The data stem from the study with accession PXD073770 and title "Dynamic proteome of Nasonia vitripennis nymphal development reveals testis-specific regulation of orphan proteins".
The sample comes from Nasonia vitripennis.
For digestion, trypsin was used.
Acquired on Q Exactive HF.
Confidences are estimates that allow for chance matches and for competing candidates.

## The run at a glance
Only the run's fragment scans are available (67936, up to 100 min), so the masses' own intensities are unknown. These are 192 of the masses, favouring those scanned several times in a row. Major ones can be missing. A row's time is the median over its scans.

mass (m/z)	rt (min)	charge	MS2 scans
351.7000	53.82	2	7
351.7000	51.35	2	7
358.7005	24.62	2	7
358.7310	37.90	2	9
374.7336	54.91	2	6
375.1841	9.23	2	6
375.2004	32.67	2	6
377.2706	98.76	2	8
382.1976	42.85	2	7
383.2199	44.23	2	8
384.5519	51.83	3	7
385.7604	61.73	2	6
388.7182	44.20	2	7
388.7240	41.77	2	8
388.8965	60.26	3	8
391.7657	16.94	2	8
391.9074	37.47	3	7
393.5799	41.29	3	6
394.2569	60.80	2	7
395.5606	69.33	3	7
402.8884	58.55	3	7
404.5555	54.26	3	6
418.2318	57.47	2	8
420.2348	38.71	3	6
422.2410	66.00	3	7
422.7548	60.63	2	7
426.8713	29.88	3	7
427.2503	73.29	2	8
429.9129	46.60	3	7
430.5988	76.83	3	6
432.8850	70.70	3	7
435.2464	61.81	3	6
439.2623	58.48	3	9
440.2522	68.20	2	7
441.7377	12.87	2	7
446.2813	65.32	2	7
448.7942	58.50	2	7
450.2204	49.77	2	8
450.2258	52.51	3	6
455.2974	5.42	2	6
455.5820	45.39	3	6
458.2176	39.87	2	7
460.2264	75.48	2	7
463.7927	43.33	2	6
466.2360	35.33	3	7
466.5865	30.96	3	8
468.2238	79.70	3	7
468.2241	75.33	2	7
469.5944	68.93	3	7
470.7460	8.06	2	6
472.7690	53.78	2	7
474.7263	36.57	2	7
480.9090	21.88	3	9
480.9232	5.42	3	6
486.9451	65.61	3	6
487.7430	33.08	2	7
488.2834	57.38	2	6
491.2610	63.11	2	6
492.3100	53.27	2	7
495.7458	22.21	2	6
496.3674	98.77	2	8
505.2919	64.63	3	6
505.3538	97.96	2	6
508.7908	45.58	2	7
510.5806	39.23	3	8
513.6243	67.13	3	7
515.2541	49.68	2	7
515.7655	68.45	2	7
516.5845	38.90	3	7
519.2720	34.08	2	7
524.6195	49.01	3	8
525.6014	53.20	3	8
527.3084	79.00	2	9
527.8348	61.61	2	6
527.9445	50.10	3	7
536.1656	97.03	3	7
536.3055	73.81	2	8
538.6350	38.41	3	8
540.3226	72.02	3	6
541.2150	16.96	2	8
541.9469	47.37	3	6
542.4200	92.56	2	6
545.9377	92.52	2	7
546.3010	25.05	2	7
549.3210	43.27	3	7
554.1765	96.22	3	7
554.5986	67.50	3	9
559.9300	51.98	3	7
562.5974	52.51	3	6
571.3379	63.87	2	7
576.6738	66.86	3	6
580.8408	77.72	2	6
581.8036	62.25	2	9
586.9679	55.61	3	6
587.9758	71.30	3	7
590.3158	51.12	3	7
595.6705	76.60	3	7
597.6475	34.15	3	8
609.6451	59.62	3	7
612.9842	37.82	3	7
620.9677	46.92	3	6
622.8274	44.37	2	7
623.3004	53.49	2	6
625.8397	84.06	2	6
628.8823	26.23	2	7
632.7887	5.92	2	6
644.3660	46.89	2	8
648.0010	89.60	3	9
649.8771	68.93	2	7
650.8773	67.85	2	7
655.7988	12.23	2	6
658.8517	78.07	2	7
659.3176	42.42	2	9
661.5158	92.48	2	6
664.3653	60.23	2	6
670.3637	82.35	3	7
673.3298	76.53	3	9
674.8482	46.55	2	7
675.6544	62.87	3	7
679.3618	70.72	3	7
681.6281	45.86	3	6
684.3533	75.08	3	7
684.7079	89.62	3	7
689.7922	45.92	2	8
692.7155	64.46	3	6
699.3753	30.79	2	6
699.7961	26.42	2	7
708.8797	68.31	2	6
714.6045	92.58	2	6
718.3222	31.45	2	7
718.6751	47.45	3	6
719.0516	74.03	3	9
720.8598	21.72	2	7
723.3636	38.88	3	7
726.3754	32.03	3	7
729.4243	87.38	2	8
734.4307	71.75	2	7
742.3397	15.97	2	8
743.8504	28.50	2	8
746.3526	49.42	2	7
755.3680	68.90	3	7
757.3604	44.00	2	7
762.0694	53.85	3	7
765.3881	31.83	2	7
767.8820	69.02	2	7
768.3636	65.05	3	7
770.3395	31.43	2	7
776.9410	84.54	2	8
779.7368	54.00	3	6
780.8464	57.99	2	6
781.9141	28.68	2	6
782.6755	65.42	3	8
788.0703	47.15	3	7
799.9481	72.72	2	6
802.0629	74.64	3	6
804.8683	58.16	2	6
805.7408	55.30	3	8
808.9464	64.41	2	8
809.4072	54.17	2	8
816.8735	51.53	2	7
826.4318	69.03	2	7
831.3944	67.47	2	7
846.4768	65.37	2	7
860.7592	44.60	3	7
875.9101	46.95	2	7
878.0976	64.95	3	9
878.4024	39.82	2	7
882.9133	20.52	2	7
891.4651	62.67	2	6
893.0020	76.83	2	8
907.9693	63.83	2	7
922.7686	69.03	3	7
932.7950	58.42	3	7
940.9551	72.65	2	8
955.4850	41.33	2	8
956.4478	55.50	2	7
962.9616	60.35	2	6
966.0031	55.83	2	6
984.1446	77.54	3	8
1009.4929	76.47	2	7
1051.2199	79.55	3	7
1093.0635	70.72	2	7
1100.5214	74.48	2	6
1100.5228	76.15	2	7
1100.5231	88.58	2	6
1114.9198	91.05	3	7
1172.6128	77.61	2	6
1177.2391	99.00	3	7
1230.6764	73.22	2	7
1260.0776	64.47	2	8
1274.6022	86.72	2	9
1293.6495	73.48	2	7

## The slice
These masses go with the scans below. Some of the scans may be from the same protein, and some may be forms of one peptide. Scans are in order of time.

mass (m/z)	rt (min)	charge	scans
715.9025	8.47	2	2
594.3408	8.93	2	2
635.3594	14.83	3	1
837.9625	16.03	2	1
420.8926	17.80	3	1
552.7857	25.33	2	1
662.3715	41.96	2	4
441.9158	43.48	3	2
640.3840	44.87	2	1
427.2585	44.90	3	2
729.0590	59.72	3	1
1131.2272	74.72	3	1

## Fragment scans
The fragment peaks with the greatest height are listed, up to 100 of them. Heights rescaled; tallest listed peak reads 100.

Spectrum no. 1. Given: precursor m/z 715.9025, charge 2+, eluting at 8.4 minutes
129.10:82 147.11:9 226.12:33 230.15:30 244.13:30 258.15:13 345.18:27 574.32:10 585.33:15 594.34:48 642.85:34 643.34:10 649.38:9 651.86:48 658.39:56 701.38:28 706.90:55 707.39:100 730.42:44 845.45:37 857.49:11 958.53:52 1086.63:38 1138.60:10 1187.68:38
Peptide matches:
1. DKTKLDRPTTQK 99%
Fragment matches:
mz,ion
129.10,y1-H2O
147.11,y1
226.12,b2-H2O
230.15,KT internal
244.13,b2
258.15,y2-NH3
345.18,b3
574.32,y5
585.33,y10-H2O²⁺
594.34,y10²⁺
642.85,b11²⁺
649.38,y11-H2O²⁺
658.39,y11²⁺
701.38,b6
706.90,precursor-H2O²⁺
707.39,precursor-NH3²⁺
730.42,y6
845.45,y7
857.49,b7
958.53,y8
1086.63,y9
1187.68,y10

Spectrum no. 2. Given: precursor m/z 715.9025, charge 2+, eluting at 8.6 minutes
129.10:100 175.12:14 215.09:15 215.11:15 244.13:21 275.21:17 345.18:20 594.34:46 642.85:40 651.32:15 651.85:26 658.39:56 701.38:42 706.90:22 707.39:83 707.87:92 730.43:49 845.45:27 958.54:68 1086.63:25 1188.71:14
The same precursor as scan 1 and at about the same time. Recurring here: scan 1's b6, b11²⁺, y6, y7, y8, y9, y10²⁺ and y11²⁺.
Peptide matches:
1. DKTKLDRPTTQK 99%
Fragment matches:
mz,ion
129.10,y1-H2O
244.13,b2
345.18,b3
594.34,y10²⁺
642.85,b11²⁺
658.39,y11²⁺
701.38,b6
706.90,precursor-H2O²⁺
707.39,precursor-NH3²⁺
730.43,y6
845.45,y7
958.54,y8
1086.63,y9

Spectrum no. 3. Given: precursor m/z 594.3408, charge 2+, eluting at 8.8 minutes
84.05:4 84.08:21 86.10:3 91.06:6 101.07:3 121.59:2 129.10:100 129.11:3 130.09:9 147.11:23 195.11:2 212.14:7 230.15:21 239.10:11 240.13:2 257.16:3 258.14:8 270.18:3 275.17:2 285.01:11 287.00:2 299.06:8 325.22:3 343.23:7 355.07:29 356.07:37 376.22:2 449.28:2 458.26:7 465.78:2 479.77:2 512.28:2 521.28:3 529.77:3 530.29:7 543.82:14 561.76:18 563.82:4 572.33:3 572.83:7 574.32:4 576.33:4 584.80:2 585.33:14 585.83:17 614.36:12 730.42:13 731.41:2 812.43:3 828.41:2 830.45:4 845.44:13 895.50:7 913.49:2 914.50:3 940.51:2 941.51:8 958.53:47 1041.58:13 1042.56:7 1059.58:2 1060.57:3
Against scan 1, this peptide measures about 243.12 Da lighter. The peaks in common include scan 1's y1, y5, y6, y7 and y8. Shifted by that mass, divided by the ion's charge: scan 1's b6 to 458.26 (b4 here), b7 to 614.36 (b5 here), b11²⁺ to 521.28 (b9²⁺ here).
Peptide matches:
1. TKLDRPTTQK 99%
Fragment matches:
mz,ion
84.05,immonium Q-NH3
84.08,immonium K-NH3
86.10,immonium L/I
101.07,immonium Q
129.10,y1-H2O
129.11,immonium R
130.09,y1-NH3
147.11,y1
212.14,b2-H2O
230.15,b2
257.16,y2-H2O
258.14,y2-NH3
275.17,y2
325.22,b3-H2O
343.23,b3
376.22,y3
458.26,b4
479.77,y8²⁺
512.28,b9-H2O²⁺
521.28,b9²⁺
543.82,y9²⁺
574.32,y5
585.33,precursor-H2O²⁺
585.83,precursor-NH3²⁺
614.36,b5
730.42,y6
828.41,y7-NH3
845.44,y7
895.50,b8-H2O
940.51,y8-H2O
941.51,y8-NH3
958.53,y8
1041.58,b9

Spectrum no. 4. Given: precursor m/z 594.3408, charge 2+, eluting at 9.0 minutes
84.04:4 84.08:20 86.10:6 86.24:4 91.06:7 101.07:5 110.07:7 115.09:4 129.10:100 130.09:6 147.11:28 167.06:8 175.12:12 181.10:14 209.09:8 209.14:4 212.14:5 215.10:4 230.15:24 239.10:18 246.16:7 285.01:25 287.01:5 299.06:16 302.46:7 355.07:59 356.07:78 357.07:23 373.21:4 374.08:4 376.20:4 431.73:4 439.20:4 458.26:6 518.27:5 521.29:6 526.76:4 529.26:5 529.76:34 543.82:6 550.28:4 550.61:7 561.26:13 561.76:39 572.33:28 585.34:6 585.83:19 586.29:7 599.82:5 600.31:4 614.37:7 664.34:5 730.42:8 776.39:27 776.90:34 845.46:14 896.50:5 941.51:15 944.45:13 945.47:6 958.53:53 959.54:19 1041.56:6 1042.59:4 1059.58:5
The same precursor as scan 3 and at about the same time. The peaks in common include that scan's b4, b5, b9²⁺, y1, y6, y7, y8 and y9²⁺.
Peptide matches:
1. TKLDRPTTQK 99%
Fragment matches:
mz,ion
84.04,immonium Q-NH3
84.08,immonium K-NH3
86.10,immonium L/I
101.07,immonium Q
129.10,y1-H2O
130.09,y1-NH3
147.11,y1
212.14,b2-H2O
230.15,b2
458.26,b4
521.29,b9²⁺
543.82,y9²⁺
585.34,precursor-H2O²⁺
585.83,precursor-NH3²⁺
614.37,b5
730.42,y6
845.46,y7
941.51,y8-NH3
958.53,y8
1041.56,b9

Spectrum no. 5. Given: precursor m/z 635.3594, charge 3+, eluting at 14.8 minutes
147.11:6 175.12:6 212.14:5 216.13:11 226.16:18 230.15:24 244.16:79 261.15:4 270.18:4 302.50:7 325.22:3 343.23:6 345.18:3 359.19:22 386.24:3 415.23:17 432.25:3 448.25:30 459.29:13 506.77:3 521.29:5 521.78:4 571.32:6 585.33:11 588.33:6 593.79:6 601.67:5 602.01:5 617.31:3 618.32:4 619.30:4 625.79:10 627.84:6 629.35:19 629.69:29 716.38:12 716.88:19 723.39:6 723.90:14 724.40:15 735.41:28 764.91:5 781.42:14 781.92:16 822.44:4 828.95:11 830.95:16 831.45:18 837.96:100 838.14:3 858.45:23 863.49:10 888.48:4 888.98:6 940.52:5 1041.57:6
Against scan 3, this peptide measures about 716.39 Da heavier. Shared peaks include scan 3's b2, b3, b9, b9²⁺ and y1. Shifted by that mass, divided by the ion's charge: that scan's y8²⁺ to 837.96 (y14²⁺ here).
Peptide matches:
1. TKLDRPTTQKFESKPK 98%
Fragment matches:
mz,ion
147.11,y1
212.14,b2-H2O
216.13,SK internal
226.16,y2-H2O
230.15,b2
244.16,y2
325.22,b3-H2O
343.23,b3
345.18,ESK internal
432.25,y7²⁺
448.25,b8-H2O²⁺
459.29,y4
521.29,b9²⁺
585.33,b10²⁺
588.33,y5
629.35,precursor-H2O³⁺
629.69,precursor-NH3³⁺
723.39,b12²⁺
723.90,y12²⁺
724.40,y12²⁺ isotope
735.41,y6
781.42,y13²⁺
781.92,y13²⁺ isotope
822.44,b14-NH3²⁺
828.95,y14-H2O²⁺
830.95,b14²⁺
831.45,b14²⁺ isotope
837.96,y14²⁺
863.49,y7
1041.57,b9

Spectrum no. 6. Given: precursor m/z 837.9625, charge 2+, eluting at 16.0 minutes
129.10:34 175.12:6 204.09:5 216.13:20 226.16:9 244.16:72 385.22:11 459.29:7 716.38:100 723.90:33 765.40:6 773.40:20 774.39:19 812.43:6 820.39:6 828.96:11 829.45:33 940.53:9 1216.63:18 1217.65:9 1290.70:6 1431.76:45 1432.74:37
Against scan 5, the neutral mass is about 229.15 Da lighter. Recurring here: that scan's y2, y4 and y12²⁺. Moved by the same mass, divided by the ion's charge: that scan's b9 to 812.43 (b7 here), b14²⁺ to 716.38 (b12²⁺ here).
Peptide matches:
1. LDRPTTQKFESKPK 90%
Fragment matches:
mz,ion
129.10,y1-H2O
216.13,SK internal
226.16,y2-H2O
244.16,y2
385.22,b3
459.29,y4
716.38,b12²⁺
723.90,y12²⁺
812.43,b7
828.96,precursor-H2O²⁺
829.45,precursor-NH3²⁺
940.53,b8
1216.63,b10
1290.70,y11
1431.76,b12

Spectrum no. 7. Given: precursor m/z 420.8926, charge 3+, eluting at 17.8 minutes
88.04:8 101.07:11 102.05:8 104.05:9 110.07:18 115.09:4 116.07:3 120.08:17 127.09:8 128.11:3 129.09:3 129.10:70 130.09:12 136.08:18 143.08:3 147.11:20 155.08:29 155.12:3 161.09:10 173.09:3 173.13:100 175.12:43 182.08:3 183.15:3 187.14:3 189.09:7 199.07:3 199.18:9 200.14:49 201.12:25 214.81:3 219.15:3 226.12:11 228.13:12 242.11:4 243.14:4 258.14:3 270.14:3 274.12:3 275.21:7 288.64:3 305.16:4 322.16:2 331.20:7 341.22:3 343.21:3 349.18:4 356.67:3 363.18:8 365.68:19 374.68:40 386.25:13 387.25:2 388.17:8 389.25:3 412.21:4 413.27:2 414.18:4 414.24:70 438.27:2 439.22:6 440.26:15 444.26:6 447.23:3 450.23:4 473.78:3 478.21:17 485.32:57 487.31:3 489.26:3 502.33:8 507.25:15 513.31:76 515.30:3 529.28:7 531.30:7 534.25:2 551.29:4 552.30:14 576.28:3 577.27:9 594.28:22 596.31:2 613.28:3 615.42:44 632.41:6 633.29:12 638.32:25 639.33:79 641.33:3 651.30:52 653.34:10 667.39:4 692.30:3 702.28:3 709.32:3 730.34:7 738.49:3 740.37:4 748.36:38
Peptide matches:
1. RGSLVPGSGTSSR 99%
Fragment matches:
mz,ion
175.12,y1
242.11,PGS internal
258.14,GSL internal
288.64,y6-H2O²⁺
349.18,y3
365.68,y8-H2O²⁺
374.68,y8²⁺
414.24,b4
450.23,y4
485.32,a5
507.25,y5
513.31,b5
576.28,y6-H2O
594.28,y6
633.29,y7-H2O
651.30,y7
667.39,b7
730.34,y8-H2O
748.36,y8

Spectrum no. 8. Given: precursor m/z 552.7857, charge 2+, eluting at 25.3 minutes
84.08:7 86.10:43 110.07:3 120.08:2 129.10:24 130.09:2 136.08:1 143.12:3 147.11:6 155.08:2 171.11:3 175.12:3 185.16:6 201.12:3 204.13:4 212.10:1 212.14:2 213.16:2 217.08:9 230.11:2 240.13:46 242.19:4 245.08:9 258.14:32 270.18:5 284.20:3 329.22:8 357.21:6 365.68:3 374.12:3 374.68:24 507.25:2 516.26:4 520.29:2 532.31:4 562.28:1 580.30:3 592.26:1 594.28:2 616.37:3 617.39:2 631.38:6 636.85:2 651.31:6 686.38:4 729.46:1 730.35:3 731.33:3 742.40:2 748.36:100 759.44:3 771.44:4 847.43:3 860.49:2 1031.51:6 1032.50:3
Against scan 7, the neutral mass is about 156.10 Da lighter. Shared peaks include that scan's y1, y5, y6, y7, y8 and y8²⁺. Shifted by that mass: that scan's b4 to 258.14 (b3 here), b5 to 357.21 (b4 here).
Peptide matches:
1. GSLVPGSGTSSR 99%
Fragment matches:
mz,ion
86.10,immonium L/I
155.08,PG internal
175.12,y1
185.16,LV-CO internal
201.12,SL internal
213.16,LV internal
240.13,b3-H2O
258.14,b3
329.22,a4
357.21,b4
365.68,y8-H2O²⁺
374.68,y8²⁺
507.25,y5
580.30,b7-H2O
594.28,y6
651.31,y7
730.35,y8-H2O
731.33,y8-NH3
748.36,y8
847.43,y9

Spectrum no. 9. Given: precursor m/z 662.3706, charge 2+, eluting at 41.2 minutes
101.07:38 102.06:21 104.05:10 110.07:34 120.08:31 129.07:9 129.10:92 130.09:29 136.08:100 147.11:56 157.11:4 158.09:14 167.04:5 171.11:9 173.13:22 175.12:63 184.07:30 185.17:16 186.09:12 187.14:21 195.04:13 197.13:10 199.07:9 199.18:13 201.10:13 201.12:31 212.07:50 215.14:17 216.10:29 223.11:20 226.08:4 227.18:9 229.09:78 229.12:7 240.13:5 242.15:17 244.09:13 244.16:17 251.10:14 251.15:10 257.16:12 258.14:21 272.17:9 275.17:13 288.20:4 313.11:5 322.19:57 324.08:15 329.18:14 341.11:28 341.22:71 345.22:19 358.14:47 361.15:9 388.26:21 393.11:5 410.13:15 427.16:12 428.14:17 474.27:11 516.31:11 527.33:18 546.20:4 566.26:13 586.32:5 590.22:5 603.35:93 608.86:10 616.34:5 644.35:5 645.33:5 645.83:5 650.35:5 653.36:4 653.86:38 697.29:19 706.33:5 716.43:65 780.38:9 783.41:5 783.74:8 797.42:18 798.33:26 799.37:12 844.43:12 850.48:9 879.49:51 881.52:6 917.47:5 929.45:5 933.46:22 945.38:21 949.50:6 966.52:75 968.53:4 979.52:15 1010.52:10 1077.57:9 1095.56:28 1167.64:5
Peptide matches:
1. RGSLIPPEELGR 90%
Fragment matches:
mz,ion
102.06,immonium E
157.11,y1-H2O
158.09,y1-NH3
175.12,y1
345.22,y3
474.27,y4
527.33,b5
653.86,precursor-NH3²⁺
797.42,y7
850.48,b8
979.52,b9
1167.64,y11

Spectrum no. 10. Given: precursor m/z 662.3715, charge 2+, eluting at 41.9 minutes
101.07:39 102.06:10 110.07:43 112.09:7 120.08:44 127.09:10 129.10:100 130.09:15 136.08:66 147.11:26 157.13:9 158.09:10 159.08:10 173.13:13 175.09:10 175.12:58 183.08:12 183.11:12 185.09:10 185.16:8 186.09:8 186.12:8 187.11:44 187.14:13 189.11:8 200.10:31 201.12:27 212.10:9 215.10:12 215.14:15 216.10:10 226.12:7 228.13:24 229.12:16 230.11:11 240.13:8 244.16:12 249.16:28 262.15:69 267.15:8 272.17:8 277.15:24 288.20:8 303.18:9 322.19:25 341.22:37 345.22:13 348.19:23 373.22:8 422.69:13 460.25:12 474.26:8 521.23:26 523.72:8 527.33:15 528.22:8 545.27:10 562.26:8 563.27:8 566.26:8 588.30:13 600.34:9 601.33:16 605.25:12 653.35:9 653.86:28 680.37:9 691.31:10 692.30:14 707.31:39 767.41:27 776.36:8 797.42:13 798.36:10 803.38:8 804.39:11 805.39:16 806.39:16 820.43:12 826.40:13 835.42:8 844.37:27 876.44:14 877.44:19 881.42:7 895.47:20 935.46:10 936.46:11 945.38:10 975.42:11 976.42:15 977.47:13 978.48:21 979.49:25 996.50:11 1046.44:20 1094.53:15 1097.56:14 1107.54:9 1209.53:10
The same precursor as scan 9. The peaks in common include that scan's b5, y1, y3, y4 and y7.
Peptide matches:
1. RGSLIPPEELGR 90%
Fragment matches:
mz,ion
102.06,immonium E
112.09,immonium R-NH3
158.09,y1-NH3
175.12,y1
345.22,y3
474.26,y4
527.33,b5
653.86,precursor-NH3²⁺
797.42,y7
Likely also present: IYAMHWGSDSR, 2+, precursor 661.80. Ions: y2 262.15, b2 277.15, b3 348.19, y5 521.23, y6 707.31, y7 844.37, y9 1046.44

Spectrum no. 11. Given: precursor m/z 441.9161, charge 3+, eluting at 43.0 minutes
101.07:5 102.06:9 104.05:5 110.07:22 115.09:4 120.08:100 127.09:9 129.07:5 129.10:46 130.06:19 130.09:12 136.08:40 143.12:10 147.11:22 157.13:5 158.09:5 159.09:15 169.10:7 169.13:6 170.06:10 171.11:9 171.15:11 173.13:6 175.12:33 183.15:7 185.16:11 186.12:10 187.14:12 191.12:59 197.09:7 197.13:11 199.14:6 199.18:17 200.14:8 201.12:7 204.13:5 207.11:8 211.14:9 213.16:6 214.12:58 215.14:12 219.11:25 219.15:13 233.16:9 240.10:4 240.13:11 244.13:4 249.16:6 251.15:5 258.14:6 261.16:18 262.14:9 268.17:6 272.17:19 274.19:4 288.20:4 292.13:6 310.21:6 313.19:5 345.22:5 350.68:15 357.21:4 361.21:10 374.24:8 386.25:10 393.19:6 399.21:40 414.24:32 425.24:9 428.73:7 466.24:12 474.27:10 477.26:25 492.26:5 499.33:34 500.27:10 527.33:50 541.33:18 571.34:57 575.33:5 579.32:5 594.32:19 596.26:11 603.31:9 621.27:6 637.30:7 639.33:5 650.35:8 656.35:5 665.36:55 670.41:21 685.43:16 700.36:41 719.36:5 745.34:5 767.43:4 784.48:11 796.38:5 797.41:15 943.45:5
The same neutral mass as scan 9, at another charge, but 2 min later. Shared peaks include scan 9's b5, y1, y3 and y7.
Peptide matches:
1. RGSLIPPEELGR 99%
Fragment matches:
mz,ion
102.06,immonium E
158.09,y1-NH3
175.12,y1
345.22,y3
350.68,y6²⁺
386.25,a4
399.21,y7²⁺
414.24,b4
499.33,a5
527.33,b5
603.31,y5
700.36,y6
797.41,y7
Likely also present: AFAGYLGGK, 2+, precursor 442.24. Ions: y1 147.11, y2 204.13, b2 219.11, y3 261.16, y4 374.24, y6 594.32, y7 665.36

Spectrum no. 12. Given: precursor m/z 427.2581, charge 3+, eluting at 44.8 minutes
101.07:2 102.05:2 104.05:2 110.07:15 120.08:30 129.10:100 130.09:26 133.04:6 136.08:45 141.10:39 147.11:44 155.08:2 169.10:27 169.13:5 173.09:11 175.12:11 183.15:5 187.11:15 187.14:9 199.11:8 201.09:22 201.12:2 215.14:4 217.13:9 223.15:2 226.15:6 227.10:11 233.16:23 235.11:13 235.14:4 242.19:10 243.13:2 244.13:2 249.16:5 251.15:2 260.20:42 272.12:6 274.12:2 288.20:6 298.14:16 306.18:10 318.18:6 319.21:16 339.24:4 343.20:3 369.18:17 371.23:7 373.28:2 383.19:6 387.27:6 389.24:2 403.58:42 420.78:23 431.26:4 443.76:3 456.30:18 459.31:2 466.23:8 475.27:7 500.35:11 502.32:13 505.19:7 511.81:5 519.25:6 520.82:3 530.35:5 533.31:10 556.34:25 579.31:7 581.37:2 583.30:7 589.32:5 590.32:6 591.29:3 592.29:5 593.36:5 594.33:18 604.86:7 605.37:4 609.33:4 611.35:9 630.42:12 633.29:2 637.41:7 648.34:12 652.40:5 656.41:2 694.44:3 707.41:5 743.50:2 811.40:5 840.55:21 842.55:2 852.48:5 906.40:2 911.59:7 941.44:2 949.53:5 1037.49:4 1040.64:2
Peptide matches:
1. APAEAPIKIEIK 99%
Fragment matches:
mz,ion
102.05,immonium E
129.10,y1-H2O
130.09,y1-NH3
141.10,a2
147.11,y1
169.10,b2
260.20,y2
272.12,AEA internal
298.14,PAE internal
369.18,b4
371.23,y3-H2O
389.24,y3
403.58,y11³⁺
420.78,y7²⁺
456.30,y8²⁺
466.23,PAEAP internal
502.32,y4
511.81,y9-H2O²⁺
519.25,b6-H2O
520.82,y9²⁺
556.34,y10²⁺
579.31,PAEAPI internal
581.37,PIKIE internal
604.86,y11²⁺
630.42,y5
694.44,PIKIEI internal
743.50,y6
840.55,y7
911.59,y8
1040.64,y9
Likely also present: LKPEYDC[Carbamidomethyl]LLK, 3+, precursor 426.90. Ions: b2 242.19, b3 339.24, y3 373.28, y4 533.31, y5 648.34, y6 811.40, b7 906.40, y8 1037.49

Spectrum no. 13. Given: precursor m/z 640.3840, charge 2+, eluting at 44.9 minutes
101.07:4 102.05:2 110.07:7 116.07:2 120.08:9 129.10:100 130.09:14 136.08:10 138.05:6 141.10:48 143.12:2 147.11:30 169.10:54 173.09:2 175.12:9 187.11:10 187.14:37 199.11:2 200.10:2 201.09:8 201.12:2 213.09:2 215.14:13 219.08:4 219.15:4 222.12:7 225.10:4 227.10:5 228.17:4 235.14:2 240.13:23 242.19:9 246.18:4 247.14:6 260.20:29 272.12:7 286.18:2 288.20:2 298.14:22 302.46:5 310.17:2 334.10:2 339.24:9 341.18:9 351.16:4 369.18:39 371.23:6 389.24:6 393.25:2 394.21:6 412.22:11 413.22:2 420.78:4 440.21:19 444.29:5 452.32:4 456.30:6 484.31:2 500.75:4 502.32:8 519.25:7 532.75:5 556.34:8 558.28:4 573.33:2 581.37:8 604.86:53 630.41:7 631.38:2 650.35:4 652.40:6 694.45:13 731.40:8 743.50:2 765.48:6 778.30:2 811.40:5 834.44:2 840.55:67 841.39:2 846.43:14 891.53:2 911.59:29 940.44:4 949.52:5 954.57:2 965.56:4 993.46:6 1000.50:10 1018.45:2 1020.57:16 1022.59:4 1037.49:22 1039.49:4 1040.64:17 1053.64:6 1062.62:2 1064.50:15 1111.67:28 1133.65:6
Same neutral mass as scan 12, in a different charge state and at about the same time. The peaks in common include that scan's y6, y7, y7²⁺, y8, y8²⁺, y9, y10²⁺ and y11²⁺.
Peptide matches:
1. APAEAPIKIEIK 99%
Fragment matches:
mz,ion
102.05,immonium E
129.10,y1-H2O
130.09,y1-NH3
141.10,a2
147.11,y1
169.10,b2
173.09,AE-CO internal
201.09,AE internal
222.12,b3-H2O
240.13,b3
242.19,y2-H2O
260.20,y2
272.12,AEA internal
298.14,PAE internal
339.24,PIK internal
341.18,a4
351.16,b4-H2O
369.18,b4
371.23,y3-H2O
389.24,y3
412.22,a5
420.78,y7²⁺
440.21,b5
452.32,PIKI internal
456.30,y8²⁺
484.31,y4-H2O
502.32,y4
519.25,b6-H2O
556.34,y10²⁺
581.37,PIKIE internal
604.86,y11²⁺
630.41,y5
631.38,precursor-H2O²⁺
650.35,b7
694.45,PIKIEI internal
743.50,y6
840.55,y7
891.53,b9
911.59,y8
1020.57,b10
1040.64,y9
1111.67,y10
1133.65,b11

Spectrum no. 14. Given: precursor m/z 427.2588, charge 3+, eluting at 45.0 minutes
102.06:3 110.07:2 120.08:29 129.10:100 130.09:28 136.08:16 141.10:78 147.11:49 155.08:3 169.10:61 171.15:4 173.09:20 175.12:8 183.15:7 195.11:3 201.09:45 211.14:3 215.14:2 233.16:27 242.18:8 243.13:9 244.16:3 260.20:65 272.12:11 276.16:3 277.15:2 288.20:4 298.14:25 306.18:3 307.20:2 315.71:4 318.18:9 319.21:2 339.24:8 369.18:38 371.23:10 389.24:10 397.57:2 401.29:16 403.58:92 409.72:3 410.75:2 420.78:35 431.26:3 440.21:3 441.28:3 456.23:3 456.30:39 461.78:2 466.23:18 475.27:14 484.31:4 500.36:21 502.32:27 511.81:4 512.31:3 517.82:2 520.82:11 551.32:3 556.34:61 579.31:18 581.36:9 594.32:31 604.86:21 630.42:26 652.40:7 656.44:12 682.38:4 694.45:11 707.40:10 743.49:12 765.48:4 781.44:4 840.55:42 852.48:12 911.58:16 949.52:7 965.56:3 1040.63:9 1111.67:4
The same neutral mass as scan 13, in a different charge state and at about the same time. Shared peaks include that scan's y7, y7²⁺, y8, y8²⁺, y9, y10, y10²⁺ and y11²⁺.
Peptide matches:
1. APAEAPIKIEIK 99%
Fragment matches:
mz,ion
102.06,immonium E
129.10,y1-H2O
130.09,y1-NH3
141.10,a2
147.11,y1
169.10,b2
173.09,AE-CO internal
183.15,PI-CO internal
201.09,AE internal
211.14,PI internal
215.14,IE-CO internal
242.18,y2-H2O
243.13,IE internal
260.20,y2
272.12,AEA internal
298.14,PAE internal
307.20,y5-NH3²⁺
315.71,y5²⁺
339.24,PIK internal
369.18,b4
371.23,y3-H2O
389.24,y3
403.58,y11³⁺
420.78,y7²⁺
440.21,b5
456.30,y8²⁺
466.23,PAEAP internal
484.31,y4-H2O
502.32,y4
511.81,y9-H2O²⁺
512.31,y9-NH3²⁺
520.82,y9²⁺
556.34,y10²⁺
579.31,PAEAPI internal
604.86,y11²⁺
630.42,y5
694.45,PIKIEI internal
743.49,y6
840.55,y7
911.58,y8
1040.63,y9
1111.67,y10

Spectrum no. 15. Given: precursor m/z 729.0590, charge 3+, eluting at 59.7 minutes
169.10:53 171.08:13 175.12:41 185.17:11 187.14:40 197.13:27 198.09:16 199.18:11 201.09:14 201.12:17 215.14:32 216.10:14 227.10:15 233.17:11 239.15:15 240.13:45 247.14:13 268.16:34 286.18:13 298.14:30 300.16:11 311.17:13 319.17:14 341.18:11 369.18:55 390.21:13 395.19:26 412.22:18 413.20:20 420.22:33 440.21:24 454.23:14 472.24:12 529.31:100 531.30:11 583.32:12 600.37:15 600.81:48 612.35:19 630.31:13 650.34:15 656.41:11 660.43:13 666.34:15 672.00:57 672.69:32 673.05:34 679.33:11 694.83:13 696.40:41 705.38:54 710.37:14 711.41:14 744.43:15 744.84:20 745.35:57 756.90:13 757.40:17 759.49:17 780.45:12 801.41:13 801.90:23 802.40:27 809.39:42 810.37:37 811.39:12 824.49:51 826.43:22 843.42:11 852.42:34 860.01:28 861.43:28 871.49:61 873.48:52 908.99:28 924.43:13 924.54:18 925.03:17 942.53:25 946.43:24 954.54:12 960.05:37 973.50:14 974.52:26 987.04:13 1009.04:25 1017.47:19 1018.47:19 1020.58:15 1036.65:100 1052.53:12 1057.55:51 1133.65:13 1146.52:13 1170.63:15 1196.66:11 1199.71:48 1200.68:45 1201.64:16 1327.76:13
Compared with scan 14, the neutral mass is about 905.40 Da heavier. The peaks in common include that scan's b2, b4 and b5. Shifted by that mass, divided by the ion's charge: that scan's y7²⁺ to 873.48 (y15²⁺ here), y8²⁺ to 908.99 (y16²⁺ here), y10²⁺ to 1009.04 (y18²⁺ here), y11²⁺ to 1057.55 (y19²⁺ here), y11³⁺ to 705.38 (y19³⁺ here).
Peptide matches:
1. APAEAPIKIEIKDVT[Phospho]PIGSR 98%
Fragment matches:
mz,ion
169.10,b2
175.12,y1
240.13,b3
268.16,PIG internal
298.14,PAE internal
319.17,y3
341.18,a4
369.18,b4
412.22,a5
440.21,b5
529.31,y5
612.35,y6-H3PO4
650.34,b7
696.40,precursor-H3PO4³⁺
705.38,y19³⁺
711.41,y7-H3PO4
809.39,y7
824.49,y15-H3PO4²⁺
826.43,y8-H3PO4
860.01,y16-H3PO4²⁺
873.48,y15²⁺
908.99,y16²⁺
924.43,y8
924.54,y17-H3PO4²⁺
954.54,y9-H3PO4
960.05,y18-H3PO4²⁺
1009.04,y18²⁺
1020.58,b10
1057.55,y19²⁺
1133.65,b11
1196.66,y11-H3PO4

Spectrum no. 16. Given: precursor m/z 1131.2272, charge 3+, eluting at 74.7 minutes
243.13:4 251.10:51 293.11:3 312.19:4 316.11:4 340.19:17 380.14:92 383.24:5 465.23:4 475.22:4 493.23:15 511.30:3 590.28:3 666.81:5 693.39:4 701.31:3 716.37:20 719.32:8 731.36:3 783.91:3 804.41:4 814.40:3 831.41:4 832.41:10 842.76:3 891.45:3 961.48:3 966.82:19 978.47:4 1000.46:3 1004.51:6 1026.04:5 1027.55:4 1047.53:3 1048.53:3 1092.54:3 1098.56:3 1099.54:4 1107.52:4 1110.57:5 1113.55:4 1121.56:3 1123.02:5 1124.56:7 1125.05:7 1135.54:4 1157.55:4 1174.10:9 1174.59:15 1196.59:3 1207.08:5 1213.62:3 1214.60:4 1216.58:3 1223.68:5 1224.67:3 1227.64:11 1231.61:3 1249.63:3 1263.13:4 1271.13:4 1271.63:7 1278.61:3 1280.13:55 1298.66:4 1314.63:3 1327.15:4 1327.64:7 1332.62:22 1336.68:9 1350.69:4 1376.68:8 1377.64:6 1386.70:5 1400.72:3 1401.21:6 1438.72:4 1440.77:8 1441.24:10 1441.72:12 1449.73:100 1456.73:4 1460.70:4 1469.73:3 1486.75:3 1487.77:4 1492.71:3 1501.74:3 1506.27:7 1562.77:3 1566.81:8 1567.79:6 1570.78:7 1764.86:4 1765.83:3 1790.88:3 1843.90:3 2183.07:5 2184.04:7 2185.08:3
Peptide matches:
1. SYELPEIPDYERPVLEKPQEFDFGEHVK selected as M+1 99%
Fragment matches:
mz,ion
243.13,EL internal
251.10,b2
293.11,YE internal
340.19,ELP internal
380.14,b3
383.24,y3
465.23,a4
475.22,b4-H2O
493.23,b4
590.28,b5
666.81,y11²⁺
701.31,b6-H2O
716.37,y6
719.32,b6
804.41,a7
814.40,b7-H2O
831.41,y7
832.41,b7
978.47,y8
1004.51,y25³⁺
1047.53,y26³⁺
1092.54,y18²⁺
1107.52,y9
1174.10,y19²⁺
1207.08,b20²⁺
1231.61,y20²⁺
1271.13,y21-H2O²⁺
1271.63,b21-H2O²⁺
1280.13,y21²⁺
1314.63,y11-H2O
1332.62,y11
1336.68,y22²⁺
1401.21,y23²⁺
1449.73,y24²⁺
1460.70,y12
1492.71,b12
1506.27,y25²⁺
1570.78,y26²⁺

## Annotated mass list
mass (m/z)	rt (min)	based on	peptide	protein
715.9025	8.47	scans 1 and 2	DKTKLDRPTTQK	non-specific serine/threonine protein kinase (A0A7M7T6N7)
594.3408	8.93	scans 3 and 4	TKLDRPTTQK	non-specific serine/threonine protein kinase (A0A7M7T6N7)
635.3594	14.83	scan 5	TKLDRPTTQKFESKPK	non-specific serine/threonine protein kinase (A0A7M7T6N7)
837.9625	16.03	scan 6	LDRPTTQKFESKPK	non-specific serine/threonine protein kinase (A0A7M7T6N7)
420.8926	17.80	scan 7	RGSLVPGSGTSSR	non-specific serine/threonine protein kinase (A0A7M7T6N7)
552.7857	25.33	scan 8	GSLVPGSGTSSR	non-specific serine/threonine protein kinase (A0A7M7T6N7)
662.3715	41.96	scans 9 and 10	RGSLIPPEELGR	non-specific serine/threonine protein kinase (A0A7M7T6N7)
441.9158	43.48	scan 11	RGSLIPPEELGR	non-specific serine/threonine protein kinase (A0A7M7T6N7)
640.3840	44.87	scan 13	APAEAPIKIEIK	non-specific serine/threonine protein kinase (A0A7M7T6N7)
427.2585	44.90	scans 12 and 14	APAEAPIKIEIK	non-specific serine/threonine protein kinase (A0A7M7T6N7)
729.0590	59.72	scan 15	APAEAPIKIEIKDVT[Phospho]PIGSR	non-specific serine/threonine protein kinase (A0A7M7T6N7)
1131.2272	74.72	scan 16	SYELPEIPDYERPVLEKPQEFDFGEHVK selected as M+1	non-specific serine/threonine protein kinase (A0A7M7T6N7)

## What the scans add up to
- Scans 1, 2, 3, 4, 5, 6, 7, 8, 9, 10, 11, 12, 13, 14, 15 and 16: 10 peptides of non-specific serine/threonine protein kinase (A0A7M7T6N7). These scans cover residues 1794-1821, 1823-1840 and 1846-1890 of its 9453 residues.